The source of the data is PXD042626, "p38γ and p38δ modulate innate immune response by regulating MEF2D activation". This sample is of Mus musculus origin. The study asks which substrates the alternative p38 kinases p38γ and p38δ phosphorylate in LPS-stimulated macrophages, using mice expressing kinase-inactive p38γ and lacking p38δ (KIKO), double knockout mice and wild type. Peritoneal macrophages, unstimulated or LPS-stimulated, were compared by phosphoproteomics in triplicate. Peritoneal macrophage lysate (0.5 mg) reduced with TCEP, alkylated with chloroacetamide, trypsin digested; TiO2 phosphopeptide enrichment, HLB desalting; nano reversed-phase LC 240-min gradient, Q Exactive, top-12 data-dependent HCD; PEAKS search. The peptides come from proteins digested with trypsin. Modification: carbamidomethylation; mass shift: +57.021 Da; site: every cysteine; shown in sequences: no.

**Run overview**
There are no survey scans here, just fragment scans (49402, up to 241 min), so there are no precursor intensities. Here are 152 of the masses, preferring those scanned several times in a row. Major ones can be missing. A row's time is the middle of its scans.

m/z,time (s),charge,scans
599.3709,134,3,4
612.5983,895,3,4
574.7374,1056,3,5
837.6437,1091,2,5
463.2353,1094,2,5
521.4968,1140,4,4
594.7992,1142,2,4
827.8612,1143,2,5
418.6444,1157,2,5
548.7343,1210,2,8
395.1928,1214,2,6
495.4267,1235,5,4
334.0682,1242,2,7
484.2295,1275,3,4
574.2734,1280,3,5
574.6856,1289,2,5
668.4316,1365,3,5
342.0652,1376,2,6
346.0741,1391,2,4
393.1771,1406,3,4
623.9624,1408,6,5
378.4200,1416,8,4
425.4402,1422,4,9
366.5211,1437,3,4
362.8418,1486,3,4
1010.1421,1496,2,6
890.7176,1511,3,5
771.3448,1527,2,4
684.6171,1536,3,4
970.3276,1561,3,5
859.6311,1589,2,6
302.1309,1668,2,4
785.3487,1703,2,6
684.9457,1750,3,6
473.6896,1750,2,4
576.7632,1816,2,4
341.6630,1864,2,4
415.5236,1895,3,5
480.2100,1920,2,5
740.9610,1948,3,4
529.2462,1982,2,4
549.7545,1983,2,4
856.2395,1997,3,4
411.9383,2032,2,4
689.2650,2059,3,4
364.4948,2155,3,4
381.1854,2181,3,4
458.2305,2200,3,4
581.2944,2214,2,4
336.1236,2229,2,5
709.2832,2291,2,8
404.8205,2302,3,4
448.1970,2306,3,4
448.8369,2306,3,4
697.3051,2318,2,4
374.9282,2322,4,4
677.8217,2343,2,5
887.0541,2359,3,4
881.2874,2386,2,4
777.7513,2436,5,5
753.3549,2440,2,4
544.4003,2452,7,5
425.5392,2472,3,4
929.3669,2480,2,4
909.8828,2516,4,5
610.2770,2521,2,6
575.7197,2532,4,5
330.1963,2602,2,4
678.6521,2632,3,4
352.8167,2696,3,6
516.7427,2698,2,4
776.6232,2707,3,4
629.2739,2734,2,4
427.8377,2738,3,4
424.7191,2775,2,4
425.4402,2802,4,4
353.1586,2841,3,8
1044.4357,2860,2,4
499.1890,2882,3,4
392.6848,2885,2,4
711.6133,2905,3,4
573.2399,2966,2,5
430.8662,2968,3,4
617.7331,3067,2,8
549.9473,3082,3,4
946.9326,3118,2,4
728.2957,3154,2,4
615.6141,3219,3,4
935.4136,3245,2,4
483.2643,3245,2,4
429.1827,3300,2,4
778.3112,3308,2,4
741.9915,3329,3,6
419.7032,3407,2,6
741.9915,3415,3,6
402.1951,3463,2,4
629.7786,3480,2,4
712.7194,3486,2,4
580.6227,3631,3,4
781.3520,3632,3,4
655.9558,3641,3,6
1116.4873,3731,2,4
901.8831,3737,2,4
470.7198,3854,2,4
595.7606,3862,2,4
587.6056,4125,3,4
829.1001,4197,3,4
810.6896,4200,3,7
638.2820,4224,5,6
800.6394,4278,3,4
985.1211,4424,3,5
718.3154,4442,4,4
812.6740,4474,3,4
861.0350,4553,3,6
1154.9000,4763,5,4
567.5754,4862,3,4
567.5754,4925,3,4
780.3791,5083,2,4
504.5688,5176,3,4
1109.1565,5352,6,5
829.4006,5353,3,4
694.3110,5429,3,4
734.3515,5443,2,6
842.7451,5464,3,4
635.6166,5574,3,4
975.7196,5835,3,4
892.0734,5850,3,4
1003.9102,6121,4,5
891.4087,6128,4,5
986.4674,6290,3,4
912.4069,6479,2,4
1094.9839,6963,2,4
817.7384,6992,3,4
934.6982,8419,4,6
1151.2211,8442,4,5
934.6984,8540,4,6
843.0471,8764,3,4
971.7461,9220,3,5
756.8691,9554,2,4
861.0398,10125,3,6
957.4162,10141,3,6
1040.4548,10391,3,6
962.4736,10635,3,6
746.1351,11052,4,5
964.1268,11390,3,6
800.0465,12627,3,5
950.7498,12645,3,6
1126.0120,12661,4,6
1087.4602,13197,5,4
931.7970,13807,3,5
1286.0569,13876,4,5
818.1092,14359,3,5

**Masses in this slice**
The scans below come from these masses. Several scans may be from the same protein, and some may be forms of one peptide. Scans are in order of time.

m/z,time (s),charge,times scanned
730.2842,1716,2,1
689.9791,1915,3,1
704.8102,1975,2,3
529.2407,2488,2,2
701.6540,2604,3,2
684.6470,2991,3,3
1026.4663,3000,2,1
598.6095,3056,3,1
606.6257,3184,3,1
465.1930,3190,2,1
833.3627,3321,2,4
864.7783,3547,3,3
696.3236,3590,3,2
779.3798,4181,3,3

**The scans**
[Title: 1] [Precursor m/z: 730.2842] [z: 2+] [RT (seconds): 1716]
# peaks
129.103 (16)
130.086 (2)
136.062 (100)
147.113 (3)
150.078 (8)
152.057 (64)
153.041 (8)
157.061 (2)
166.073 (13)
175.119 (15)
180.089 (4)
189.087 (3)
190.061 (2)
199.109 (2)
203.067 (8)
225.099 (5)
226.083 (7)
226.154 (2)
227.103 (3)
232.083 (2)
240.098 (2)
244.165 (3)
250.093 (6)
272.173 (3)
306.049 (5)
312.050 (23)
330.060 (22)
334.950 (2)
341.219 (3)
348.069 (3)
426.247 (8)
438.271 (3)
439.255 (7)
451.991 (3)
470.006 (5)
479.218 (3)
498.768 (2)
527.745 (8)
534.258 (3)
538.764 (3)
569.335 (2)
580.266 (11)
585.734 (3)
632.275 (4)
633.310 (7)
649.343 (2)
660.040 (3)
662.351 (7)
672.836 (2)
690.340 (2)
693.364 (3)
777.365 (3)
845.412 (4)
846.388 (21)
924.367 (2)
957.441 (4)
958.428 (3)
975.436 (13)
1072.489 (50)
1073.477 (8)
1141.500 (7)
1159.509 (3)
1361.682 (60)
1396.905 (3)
Interpreted peaks: y1 +K (147.113), y5 (662.351), y6 +D (777.365), y9(2+) +PES(+79.97) (585.734), b2 +SD (203.067), y1-H2O (129.103), y1-NH3 (130.086), y7-H3PO4 (846.388), y8-H3PO4 (975.436), y9-H3PO4 (1072.489), y10-H3PO4 (1159.509), y10-H3PO4(2+) (580.266)
Ranking: {"SDSPES(+79.97)DTEREK": "near certain, 99%"}
Protein: Pre-mRNA-processing factor 40 homolog A (Prpf40a, Q9R1C7)

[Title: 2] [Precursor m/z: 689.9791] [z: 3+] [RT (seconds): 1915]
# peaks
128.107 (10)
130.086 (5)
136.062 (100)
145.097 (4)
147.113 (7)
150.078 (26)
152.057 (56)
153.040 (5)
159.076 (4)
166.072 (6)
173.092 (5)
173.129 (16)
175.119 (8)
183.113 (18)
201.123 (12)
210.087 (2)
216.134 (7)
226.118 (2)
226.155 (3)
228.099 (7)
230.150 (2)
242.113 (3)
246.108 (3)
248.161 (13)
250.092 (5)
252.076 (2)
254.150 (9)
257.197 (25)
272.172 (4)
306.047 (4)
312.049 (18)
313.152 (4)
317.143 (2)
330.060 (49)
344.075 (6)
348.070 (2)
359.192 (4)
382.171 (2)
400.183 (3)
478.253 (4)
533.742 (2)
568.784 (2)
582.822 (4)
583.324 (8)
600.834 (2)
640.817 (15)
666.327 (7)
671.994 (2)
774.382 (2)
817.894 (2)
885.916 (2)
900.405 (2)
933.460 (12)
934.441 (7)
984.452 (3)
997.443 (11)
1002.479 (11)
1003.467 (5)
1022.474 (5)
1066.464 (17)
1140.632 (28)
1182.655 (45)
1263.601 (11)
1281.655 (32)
Interpreted peaks: y1 +K (147.113), y2 +T (248.161), y4 +TE (478.253), y6 +ST (666.327), y8 +SM(+15.99) (900.405), y9 +P (997.443), b2 +VT (201.123), b4 +AS (359.192), y1-NH3 (130.086), y2-H2O (230.150), y10-H3PO4 (1066.464), y10-H3PO4(2+) (533.742), b2-H2O (183.113), b3-H2O (254.150), a2 (173.129)
Ranking: {"VTASSAATSKS(+79.97)PSM(+15.99)STTETK": "very likely, 85%"}
Protein: Calpastatin (Cast, P51125)

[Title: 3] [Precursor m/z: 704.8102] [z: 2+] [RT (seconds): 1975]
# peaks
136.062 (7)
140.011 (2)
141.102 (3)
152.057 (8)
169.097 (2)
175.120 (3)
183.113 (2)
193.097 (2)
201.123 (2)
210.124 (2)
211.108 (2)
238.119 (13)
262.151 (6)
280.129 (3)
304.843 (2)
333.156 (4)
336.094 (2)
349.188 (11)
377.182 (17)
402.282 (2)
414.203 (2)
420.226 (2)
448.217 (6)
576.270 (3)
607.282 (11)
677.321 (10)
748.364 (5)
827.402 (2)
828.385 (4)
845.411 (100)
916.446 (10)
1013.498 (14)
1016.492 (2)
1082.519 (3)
Interpreted peaks: y1 +R (175.120), y2 +S (262.151), y4 +GE (448.217), y5 +Q (576.270), y6 +T (677.321), y7 +A (748.364), y8 +P (845.411), y9 +A (916.446), y10 +P (1013.498), y8-H2O (827.402), y8-NH3 (828.385), y8-H2O(2+) (414.203), y11-H3PO4 (1082.519), b2-H2O (211.108), a2 (201.123), int. PA-CO (141.102), int. PA (169.097), int. S(+79.97)PA (336.094)
Ranking: {"EVS(+79.97)PAPATQGESR": "near certain, 99%"}
Protein: PHD and RING finger domain-containing protein 1 (Phrf1, A6H619)

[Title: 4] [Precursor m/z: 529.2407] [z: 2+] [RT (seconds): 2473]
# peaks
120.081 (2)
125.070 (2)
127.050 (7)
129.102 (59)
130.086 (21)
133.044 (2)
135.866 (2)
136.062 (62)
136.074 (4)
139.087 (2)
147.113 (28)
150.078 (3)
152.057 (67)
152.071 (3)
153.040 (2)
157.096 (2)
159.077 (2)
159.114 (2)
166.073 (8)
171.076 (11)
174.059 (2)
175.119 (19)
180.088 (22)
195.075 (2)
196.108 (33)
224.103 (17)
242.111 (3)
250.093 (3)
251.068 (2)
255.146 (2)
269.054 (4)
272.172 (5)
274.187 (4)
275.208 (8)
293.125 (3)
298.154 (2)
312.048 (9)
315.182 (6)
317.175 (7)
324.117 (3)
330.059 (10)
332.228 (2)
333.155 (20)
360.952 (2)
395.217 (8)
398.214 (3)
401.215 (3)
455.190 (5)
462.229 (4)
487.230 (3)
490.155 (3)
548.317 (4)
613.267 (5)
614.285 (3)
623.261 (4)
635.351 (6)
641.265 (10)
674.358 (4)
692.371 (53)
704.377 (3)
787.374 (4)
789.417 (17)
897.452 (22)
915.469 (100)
Interpreted peaks: y1 +K (147.113), y2 +K (275.208), y4 +SW (548.317), y5 +S (635.351), y6 +G (692.371), y7 +P (789.417), y7(2+) (395.217), b2 +TS(+79.97) (269.054), y1-H2O (129.102), y1-NH3 (130.086), y6-H2O (674.358), b2-H3PO4 (171.076), int. PGS-H2O (224.103), int. PGS (242.111)
Ranking: {"TS(+79.97)PGSSWKK": "toss-up, 55%", "T(+79.97)SPGSSWKK": "toss-up, 45%"}
These differ only in where the modification sits.
Protein: CMRF35-like molecule 1 (Cd300lf, Q6SJQ7)

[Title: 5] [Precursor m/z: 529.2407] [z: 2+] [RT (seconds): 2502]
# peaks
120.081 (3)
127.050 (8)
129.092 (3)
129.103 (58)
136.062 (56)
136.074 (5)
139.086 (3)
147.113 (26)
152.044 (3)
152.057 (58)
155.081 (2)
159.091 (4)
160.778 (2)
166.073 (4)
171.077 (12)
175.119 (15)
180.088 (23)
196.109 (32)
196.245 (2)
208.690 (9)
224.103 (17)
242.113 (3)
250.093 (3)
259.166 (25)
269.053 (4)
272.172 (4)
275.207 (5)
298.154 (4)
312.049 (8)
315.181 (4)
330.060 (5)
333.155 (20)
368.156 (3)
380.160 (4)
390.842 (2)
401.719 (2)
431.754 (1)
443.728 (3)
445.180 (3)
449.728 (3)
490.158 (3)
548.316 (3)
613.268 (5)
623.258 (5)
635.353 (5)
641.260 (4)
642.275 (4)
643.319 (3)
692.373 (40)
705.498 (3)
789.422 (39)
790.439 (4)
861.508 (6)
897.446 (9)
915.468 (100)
Interpreted peaks: y1 +K (147.113), y2 +K (275.207), y4 +SW (548.316), y5 +S (635.353), y6 +G (692.373), y7 +P (789.422), b2 +TS(+79.97) (269.053), y1-H2O (129.103), b2-H3PO4 (171.077), int. PGS-H2O (224.103), int. PGS (242.113), int. PGSSWK (643.319), Imm-W (159.091)
Ranking: {"TS(+79.97)PGSSWKK": "likely, 65%", "T(+79.97)SPGSSWKK": "long shot, 35%"}
These differ only in where the modification sits.
Protein: CMRF35-like molecule 1 (Cd300lf, Q6SJQ7)

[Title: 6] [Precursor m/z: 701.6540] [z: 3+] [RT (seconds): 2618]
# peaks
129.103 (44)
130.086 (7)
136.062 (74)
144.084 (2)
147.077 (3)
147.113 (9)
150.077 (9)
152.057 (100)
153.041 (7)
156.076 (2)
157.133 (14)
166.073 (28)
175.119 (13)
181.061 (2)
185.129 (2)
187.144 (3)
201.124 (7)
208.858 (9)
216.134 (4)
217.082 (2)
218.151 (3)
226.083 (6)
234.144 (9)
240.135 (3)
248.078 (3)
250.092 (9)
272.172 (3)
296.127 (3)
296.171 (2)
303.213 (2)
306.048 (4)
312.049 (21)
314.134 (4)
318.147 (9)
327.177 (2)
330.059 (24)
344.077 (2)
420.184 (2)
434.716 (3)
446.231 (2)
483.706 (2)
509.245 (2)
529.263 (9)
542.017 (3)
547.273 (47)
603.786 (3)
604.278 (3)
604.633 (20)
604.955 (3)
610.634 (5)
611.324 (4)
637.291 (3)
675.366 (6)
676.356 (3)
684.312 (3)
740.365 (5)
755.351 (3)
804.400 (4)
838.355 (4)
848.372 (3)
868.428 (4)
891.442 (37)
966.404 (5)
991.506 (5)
Interpreted peaks: y1 +K (147.113), y2 +S (234.144), y5 +PSE (547.273), y6 +K (675.366), y7 +E (804.400), y8 +S (891.442), y8(2+) (446.231), b2 +AL (185.129), b7 (838.355), b8 +Q (966.404), b8(2+) (483.706), y1-H2O (129.103), y1-NH3 (130.086), y2-H2O (216.134), y5-H2O (529.263), b6-H3PO4 (611.324), b7-H3PO4 (740.365), b8-H3PO4 (868.428), b8-H3PO4(2+) (434.716), a2 (157.133), int. PSE-H2O (296.127), int. PSE (314.134)
Ranking: {"ALS(+79.97)RSNEQM(+15.99)VSEKPSESK": "toss-up, 55%", "ALSRS(+79.97)NEQM(+15.99)VSEKPSESK": "toss-up, 45%"}
These differ only in where the modification sits.
Protein: Calpastatin (Cast, P51125)

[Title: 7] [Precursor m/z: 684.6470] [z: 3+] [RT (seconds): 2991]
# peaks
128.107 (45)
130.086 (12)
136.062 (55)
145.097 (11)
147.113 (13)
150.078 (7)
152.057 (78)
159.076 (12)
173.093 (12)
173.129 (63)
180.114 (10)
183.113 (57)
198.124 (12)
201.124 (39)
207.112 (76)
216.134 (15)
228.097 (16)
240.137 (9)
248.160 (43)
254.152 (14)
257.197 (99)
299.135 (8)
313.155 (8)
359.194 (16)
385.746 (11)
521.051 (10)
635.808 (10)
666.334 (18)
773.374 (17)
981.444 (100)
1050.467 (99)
Compared with scan 2, this peptide measures about 16.00 Da lighter. The peaks in common include that scan's b2, b4, y1, y2 and y6. Moved by the same mass: scan 2's y9 to 981.444.
Interpreted peaks: y1 +K (147.113), y2 +T (248.160), y6 (666.334), y9 +PSM (981.444), b2 +VT (201.124), b4 +AS (359.194), y1-NH3 (130.086), y10-H3PO4 (1050.467), b2-H2O (183.113), b3-H2O (254.152), a2 (173.129), int. TA-CO (145.097), int. AS (159.076), int. TA (173.093), int. SK-H2O (198.124), int. SK (216.134)
Ranking: {"VTASSAATSKS(+79.97)PSMSTTETK": "likely, 70%", "VTASSAATSKSPS(+79.97)MSTTETK": "long shot, 5%", "VTAS(+79.97)SAATSKSPSMSTTETK": "long shot, 5%"}
These differ only in where the modification sits.
Protein: Calpastatin (Cast, P51125), if the peptide is right

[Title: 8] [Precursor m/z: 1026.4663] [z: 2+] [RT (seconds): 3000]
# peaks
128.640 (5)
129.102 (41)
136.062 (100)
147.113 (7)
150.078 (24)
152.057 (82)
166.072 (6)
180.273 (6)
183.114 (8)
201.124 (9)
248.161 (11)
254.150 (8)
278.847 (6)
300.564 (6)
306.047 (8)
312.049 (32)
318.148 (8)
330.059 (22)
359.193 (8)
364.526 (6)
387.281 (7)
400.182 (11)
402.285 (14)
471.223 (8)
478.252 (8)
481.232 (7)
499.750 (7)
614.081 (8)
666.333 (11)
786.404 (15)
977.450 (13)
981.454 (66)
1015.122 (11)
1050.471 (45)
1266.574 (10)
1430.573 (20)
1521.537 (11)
Relative to scan 2, this peptide measures about 16.00 Da lighter. The peaks in common include scan 2's b2, b4, y1, y2, y4 and y6. Moved by the same mass: that scan's y9 to 981.454.
Interpreted peaks: y1 +K (147.113), y2 +T (248.161), y4 +TE (478.252), y6 +ST (666.333), y9 +PSM (981.454), b2 +VT (201.124), b4 +AS (359.193), y1-H2O (129.102), b2-H2O (183.114), b3-H2O (254.150)
Ranking: {"VTASSAATSKS(+79.97)PSMSTTETK": "very likely, 85%"}
Protein: Calpastatin (Cast, P51125)

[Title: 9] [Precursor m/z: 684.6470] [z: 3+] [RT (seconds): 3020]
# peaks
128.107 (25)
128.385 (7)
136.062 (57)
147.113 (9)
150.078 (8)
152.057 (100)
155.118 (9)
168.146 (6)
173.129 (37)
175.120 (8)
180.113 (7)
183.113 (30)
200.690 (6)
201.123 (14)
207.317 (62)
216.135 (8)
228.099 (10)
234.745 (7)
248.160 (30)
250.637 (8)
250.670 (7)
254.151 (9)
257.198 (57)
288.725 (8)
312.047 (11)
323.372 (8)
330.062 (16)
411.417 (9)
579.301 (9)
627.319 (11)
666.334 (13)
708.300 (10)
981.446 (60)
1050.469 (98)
The same neutral mass as scan 8, at another charge and at about the same time. Recurring here: scan 8's b2, y1, y2, y6 and y9.
Interpreted peaks: y1 +K (147.113), y2 +T (248.160), y5 +TTE (579.301), y6 +S (666.334), y9 +PSM (981.446), b2 +VT (201.123), y10-H3PO4 (1050.469), b2-H2O (183.113), b3-H2O (254.151), a2 (173.129)
Ranking: {"VTASSAATSKS(+79.97)PSMSTTETK": "likely, 75%"}
Protein: Calpastatin (Cast, P51125), if the peptide is right

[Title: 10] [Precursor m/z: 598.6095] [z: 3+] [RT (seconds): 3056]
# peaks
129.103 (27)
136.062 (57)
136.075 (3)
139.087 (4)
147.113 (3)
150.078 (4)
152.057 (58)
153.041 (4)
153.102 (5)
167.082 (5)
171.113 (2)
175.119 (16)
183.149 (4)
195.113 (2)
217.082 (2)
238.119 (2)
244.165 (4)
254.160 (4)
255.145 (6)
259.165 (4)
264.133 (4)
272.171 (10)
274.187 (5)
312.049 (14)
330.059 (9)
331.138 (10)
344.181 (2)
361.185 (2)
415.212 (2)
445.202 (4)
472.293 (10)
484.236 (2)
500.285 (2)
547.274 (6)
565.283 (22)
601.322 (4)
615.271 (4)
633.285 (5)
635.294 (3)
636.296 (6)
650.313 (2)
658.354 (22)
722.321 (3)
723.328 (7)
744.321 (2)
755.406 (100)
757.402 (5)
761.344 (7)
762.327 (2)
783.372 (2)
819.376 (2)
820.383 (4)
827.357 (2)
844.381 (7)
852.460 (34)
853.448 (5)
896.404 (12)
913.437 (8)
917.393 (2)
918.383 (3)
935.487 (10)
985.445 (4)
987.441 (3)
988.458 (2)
Interpreted peaks: y1 +R (175.119), y2 +P (272.171), y4 +TV (472.293), y6 +GE (658.354), y7 +P (755.406), y8 +P (852.460), b4 (445.202), b6 +TS (633.285), b7 +Q (761.344), y2-H2O (254.160), y2-NH3 (255.145), b6-H2O (615.271), b7-NH3 (744.321), b8-H3PO4 (844.381), int. PP (195.113), int. DT (217.082)
Ranking: {"KSNDTSQT(+79.97)PPGETVPR": "near certain, 99%"}
Protein: Calpastatin (Cast, P51125)

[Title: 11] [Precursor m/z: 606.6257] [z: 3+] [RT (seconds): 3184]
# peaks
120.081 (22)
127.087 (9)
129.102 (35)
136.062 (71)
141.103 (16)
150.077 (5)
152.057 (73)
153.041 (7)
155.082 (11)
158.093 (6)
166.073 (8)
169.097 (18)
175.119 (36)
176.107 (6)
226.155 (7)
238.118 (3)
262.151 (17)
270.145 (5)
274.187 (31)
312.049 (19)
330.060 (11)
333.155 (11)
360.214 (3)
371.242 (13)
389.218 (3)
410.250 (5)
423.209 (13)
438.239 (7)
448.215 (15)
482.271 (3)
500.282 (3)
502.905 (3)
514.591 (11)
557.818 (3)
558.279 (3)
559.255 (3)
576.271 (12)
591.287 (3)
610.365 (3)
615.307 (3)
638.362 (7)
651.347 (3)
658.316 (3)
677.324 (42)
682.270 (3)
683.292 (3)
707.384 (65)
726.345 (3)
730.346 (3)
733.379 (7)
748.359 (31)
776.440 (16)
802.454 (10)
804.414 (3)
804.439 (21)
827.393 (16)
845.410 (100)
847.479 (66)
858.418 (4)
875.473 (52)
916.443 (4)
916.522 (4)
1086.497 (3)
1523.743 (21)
Relative to scan 3, the neutral mass is about 409.25 Da heavier. Shared peaks include scan 3's y1, y2, y4, y5, y6, y7, y8 and y9.
Interpreted peaks: y1 +R (175.119), y2 +S (262.151), y4 +GE (448.215), y5 +Q (576.271), y6 +T (677.324), y7 +A (748.359), y8 +P (845.410), y8(2+) (423.209), y9 +A (916.443), b2 +GP (155.082), b4 +VR (410.250), b6 +EV (638.362), y1-NH3 (158.093), y7-H2O (730.346), y8-H2O (827.393), b7-H3PO4 (707.384), b8-H3PO4 (804.439), b9-H3PO4 (875.473), b9-H3PO4(2+) (438.239), a2 (127.087), a3 (226.155), a6 (610.365), int. PA-CO (141.103), int. PA (169.097), int. PAT (270.145), int. PVRE (482.271)
Ranking: {"GPVREVS(+79.97)PAPATQGESR": "near certain, 99%"}
Protein: PHD and RING finger domain-containing protein 1 (Phrf1, A6H619)

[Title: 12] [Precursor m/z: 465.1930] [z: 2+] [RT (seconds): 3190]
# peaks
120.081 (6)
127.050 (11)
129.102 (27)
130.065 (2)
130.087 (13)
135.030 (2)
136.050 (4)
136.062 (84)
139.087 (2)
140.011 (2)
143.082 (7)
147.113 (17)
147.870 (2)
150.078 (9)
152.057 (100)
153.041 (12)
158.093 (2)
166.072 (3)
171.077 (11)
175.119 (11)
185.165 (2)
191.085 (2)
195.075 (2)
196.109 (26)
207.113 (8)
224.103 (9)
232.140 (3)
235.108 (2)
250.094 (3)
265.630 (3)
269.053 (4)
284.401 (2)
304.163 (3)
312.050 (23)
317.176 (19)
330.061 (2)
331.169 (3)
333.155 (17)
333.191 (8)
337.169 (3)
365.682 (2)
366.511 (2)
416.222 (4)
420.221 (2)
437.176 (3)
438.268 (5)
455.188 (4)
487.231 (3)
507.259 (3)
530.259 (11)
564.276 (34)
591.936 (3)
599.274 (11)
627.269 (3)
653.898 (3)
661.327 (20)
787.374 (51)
Interpreted peaks: y1 +K (147.113), y2 +W (333.191), y3 +S (420.221), y4 +S (507.259), y5 +G (564.276), y6 +P (661.327), y6(2+) (331.169), b2 +TS(+79.97) (269.053), y1-H2O (129.102), y1-NH3 (130.087), y7-H3PO4(2+) (365.682), b2-H3PO4 (171.077)
Ranking: {"TS(+79.97)PGSSWK": "very likely, 90%", "T(+79.97)SPGSSWK": "long shot, 5%"}
These differ only in where the modification sits.
Protein: CMRF35-like molecule 1 (Cd300lf, Q6SJQ7)

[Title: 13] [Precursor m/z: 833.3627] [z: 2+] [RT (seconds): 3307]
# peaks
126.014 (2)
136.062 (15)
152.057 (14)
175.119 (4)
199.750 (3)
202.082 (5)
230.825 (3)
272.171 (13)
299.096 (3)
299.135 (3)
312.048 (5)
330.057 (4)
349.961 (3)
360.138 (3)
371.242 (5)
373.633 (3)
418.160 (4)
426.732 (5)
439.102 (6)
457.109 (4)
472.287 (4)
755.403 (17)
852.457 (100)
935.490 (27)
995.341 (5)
Against scan 10, the neutral mass is about 128.10 Da lighter. The peaks in common include that scan's y1, y2, y4, y7 and y8.
Interpreted peaks: y1 +R (175.119), y2 +P (272.171), y3 +V (371.242), y4 +T (472.287), y7 +PGE (755.403), y8 +P (852.457), y8(2+) (426.732), b2 +SN (202.082), b4 +DT (418.160), y9-H3PO4 (935.490), b3-H2O (299.096)
Ranking: {"SNDTSQT(+79.97)PPGETVPR": "very likely, 95%"}
Protein: Calpastatin (Cast, P51125)

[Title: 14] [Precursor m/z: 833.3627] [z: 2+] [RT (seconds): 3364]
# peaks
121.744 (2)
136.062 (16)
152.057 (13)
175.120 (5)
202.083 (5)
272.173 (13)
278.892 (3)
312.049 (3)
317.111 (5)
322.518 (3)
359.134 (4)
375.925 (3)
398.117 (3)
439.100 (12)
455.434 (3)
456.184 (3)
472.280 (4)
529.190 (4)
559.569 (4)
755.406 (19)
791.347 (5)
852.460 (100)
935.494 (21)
The same precursor as scan 13. The peaks in common include scan 13's b2, y1, y2, y7 and y8.
Interpreted peaks: y1 +R (175.120), y2 +P (272.173), y7 (755.406), y8 +P (852.460), b2 +SN (202.083), b3 +D (317.111), y9-H3PO4 (935.494)
Ranking: {"SNDTSQT(+79.97)PPGETVPR": "very likely, 95%"}
Protein: Calpastatin (Cast, P51125)

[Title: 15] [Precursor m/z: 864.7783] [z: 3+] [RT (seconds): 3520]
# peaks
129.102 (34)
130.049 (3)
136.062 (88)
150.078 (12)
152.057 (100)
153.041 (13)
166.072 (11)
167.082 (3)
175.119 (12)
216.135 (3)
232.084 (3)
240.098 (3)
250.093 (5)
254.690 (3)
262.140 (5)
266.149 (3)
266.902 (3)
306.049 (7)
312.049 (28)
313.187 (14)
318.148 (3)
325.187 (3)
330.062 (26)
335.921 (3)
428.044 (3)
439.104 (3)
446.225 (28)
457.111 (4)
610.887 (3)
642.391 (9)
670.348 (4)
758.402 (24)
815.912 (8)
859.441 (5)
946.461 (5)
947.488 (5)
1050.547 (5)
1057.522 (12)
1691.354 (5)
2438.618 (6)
Interpreted peaks: y2 +DK (262.140), y4 +PS (446.225), y7 +PSK (758.402), y8 +T (859.441), b2(2+) +KK (129.102), b5 +EQK (642.391), y10-NH3 (1057.522), y13-H3PO4(2+) (670.348), b5-NH3(2+) (313.187), int. PVQ (325.187)
Ranking: {"KKEQKPFTPAS(+79.97)PVQSTPSKPSDK": "likely, 80%"}
Protein: Calpastatin (Cast, P51125), if the peptide is right

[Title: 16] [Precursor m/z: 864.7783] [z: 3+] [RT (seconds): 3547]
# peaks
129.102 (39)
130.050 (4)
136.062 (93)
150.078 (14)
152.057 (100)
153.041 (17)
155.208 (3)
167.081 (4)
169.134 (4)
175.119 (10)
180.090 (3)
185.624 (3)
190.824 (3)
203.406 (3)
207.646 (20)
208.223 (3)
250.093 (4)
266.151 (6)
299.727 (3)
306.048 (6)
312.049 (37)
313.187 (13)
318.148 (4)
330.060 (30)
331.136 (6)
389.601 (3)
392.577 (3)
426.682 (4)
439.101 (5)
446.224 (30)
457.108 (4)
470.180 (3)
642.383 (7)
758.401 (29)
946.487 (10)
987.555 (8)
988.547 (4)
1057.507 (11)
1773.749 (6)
Interpreted peaks: y4 (446.224), y7 +PSK (758.401), y9 +ST (946.487), b2(2+) +KK (129.102), b5 +EQK (642.383), b8 +PFT (987.555), y10-NH3 (1057.507), b5-NH3(2+) (313.187)
Ranking: {"KKEQKPFTPAS(+79.97)PVQSTPSKPSDK": "very likely, 85%"}
Protein: Calpastatin (Cast, P51125)

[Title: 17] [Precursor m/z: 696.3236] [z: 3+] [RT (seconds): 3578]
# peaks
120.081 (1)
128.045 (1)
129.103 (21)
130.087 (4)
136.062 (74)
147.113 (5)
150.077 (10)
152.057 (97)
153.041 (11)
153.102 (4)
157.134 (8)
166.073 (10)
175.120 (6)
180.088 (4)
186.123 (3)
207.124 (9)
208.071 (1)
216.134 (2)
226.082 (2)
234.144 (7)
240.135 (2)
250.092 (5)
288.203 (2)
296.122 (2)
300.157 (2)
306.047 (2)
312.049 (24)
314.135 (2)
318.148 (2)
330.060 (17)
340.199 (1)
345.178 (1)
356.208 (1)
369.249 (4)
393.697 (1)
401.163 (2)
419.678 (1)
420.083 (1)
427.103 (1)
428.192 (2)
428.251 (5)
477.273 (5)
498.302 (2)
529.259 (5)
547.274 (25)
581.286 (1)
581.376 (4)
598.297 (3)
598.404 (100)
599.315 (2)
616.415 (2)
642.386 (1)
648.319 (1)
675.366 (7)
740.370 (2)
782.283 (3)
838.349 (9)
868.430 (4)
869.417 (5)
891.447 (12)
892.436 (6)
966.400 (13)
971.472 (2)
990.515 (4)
Interpreted peaks: y1 +K (147.113), y2 +S (234.144), y5 +PSE (547.274), y6 +K (675.366), y8 +SE (891.447), y9 +V (990.515), b7 (838.349), b7(2+) (419.678), b8 +Q (966.400), y1-H2O (129.103), y1-NH3 (130.087), y2-H2O (216.134), y3-H2O (345.178), y5-H2O (529.259), b7-H3PO4 (740.370), b8-H3PO4 (868.430), a2 (157.134)
Ranking: {"ALSRS(+79.97)NEQMVSEKPSESK": "likely, 80%", "ALS(+79.97)RSNEQMVSEKPSESK": "long shot, 10%"}
These differ only in where the modification sits.
Protein: Calpastatin (Cast, P51125)

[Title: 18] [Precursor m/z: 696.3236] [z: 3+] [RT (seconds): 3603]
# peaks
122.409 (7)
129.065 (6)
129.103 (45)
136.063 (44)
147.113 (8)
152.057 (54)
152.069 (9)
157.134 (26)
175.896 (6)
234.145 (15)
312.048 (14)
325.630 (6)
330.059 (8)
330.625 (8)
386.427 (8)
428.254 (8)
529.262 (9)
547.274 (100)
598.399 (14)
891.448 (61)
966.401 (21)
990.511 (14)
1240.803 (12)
Interpreted peaks: y1 +K (147.113), y2 +S (234.145), y5 +PSE (547.274), y8 +SEK (891.448), y9 +V (990.511), b4 (428.254), b8 (966.401), y1-H2O (129.103), y5-H2O (529.262), a2 (157.134)
Ranking: {"ALSRS(+79.97)NEQMVSEKPSESK": "toss-up, 45%", "ALS(+79.97)RSNEQMVSEKPSESK": "toss-up, 40%"}
These differ only in where the modification sits.
Protein: Calpastatin (Cast, P51125)

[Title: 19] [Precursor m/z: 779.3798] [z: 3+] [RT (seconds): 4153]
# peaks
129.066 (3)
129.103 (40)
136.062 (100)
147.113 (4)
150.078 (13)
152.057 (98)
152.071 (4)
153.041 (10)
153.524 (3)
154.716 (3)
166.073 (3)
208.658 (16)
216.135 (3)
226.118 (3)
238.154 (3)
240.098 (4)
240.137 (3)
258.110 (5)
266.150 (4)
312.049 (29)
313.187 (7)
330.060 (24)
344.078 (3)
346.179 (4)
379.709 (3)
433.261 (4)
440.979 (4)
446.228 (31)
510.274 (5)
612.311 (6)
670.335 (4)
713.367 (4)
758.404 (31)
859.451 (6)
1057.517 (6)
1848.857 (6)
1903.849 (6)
Interpreted peaks: y1 +K (147.113), y4 +PSD (446.228), y7 +PSK (758.404), y7(2+) (379.709), y8 +T (859.451), b2 +EQ (258.110), y1-H2O (129.103), y10-NH3 (1057.517), y13-H3PO4(2+) (670.335), b2-H2O (240.098), b5-H2O (612.311), b6-H2O (713.367), int. PSK (313.187), int. PFT (346.179)
Ranking: {"EQKPFTPAS(+79.97)PVQSTPSKPSDK": "toss-up, 55%", "EQKPFT(+79.97)PASPVQSTPSKPSDK": "long shot, 30%"}
These differ only in where the modification sits.
Protein: Calpastatin (Cast, P51125)

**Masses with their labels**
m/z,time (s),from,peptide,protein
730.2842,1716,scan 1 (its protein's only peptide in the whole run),SDSPES(+79.97)DTEREK,Prpf40a (rests on one peptide)
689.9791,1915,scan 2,VTASSAATSKS(+79.97)PSM(+15.99)STTETK,Cast
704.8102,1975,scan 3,EVS(+79.97)PAPATQGESR,Phrf1
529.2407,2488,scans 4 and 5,TS(+79.97)PGSSWKK (site uncertain),Cd300lf
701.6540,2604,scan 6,ALS(+79.97)RSNEQM(+15.99)VSEKPSESK (site uncertain),Cast
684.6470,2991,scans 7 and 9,VTASSAATSKS(+79.97)PSMSTTETK (uncertain),"Cast, if the peptide is right"
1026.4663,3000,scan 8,VTASSAATSKS(+79.97)PSMSTTETK,Cast
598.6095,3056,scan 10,KSNDTSQT(+79.97)PPGETVPR,Cast
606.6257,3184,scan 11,GPVREVS(+79.97)PAPATQGESR,Phrf1
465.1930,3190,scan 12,TS(+79.97)PGSSWK (site uncertain),Cd300lf
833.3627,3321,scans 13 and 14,SNDTSQT(+79.97)PPGETVPR,Cast
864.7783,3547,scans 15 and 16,KKEQKPFTPAS(+79.97)PVQSTPSKPSDK,Cast
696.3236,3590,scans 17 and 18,ALSRS(+79.97)NEQMVSEKPSESK (site uncertain),Cast
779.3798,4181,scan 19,EQKPFTPAS(+79.97)PVQSTPSKPSDK (site uncertain),Cast

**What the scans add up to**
- Scans 2, 6, 8, 10, 13, 14, 16, 17, 18 and 19: 6 peptides of Calpastatin (Cast, P51125). These scans cover residues 71-90, 161-178, 209-231 and 472-487 of its 788 residues. Scans 7, 9 and 15 may belong here too.
- Scans 3 and 11: 2 peptides of PHD and RING finger domain-containing protein 1 (Phrf1, A6H619). These scans cover residues 1195-1211 of its 1682 residues.
- Scans 4, 5 and 12: 2 peptides of CMRF35-like molecule 1 (Cd300lf, Q6SJQ7). These scans cover residues 251-259 of its 337 residues.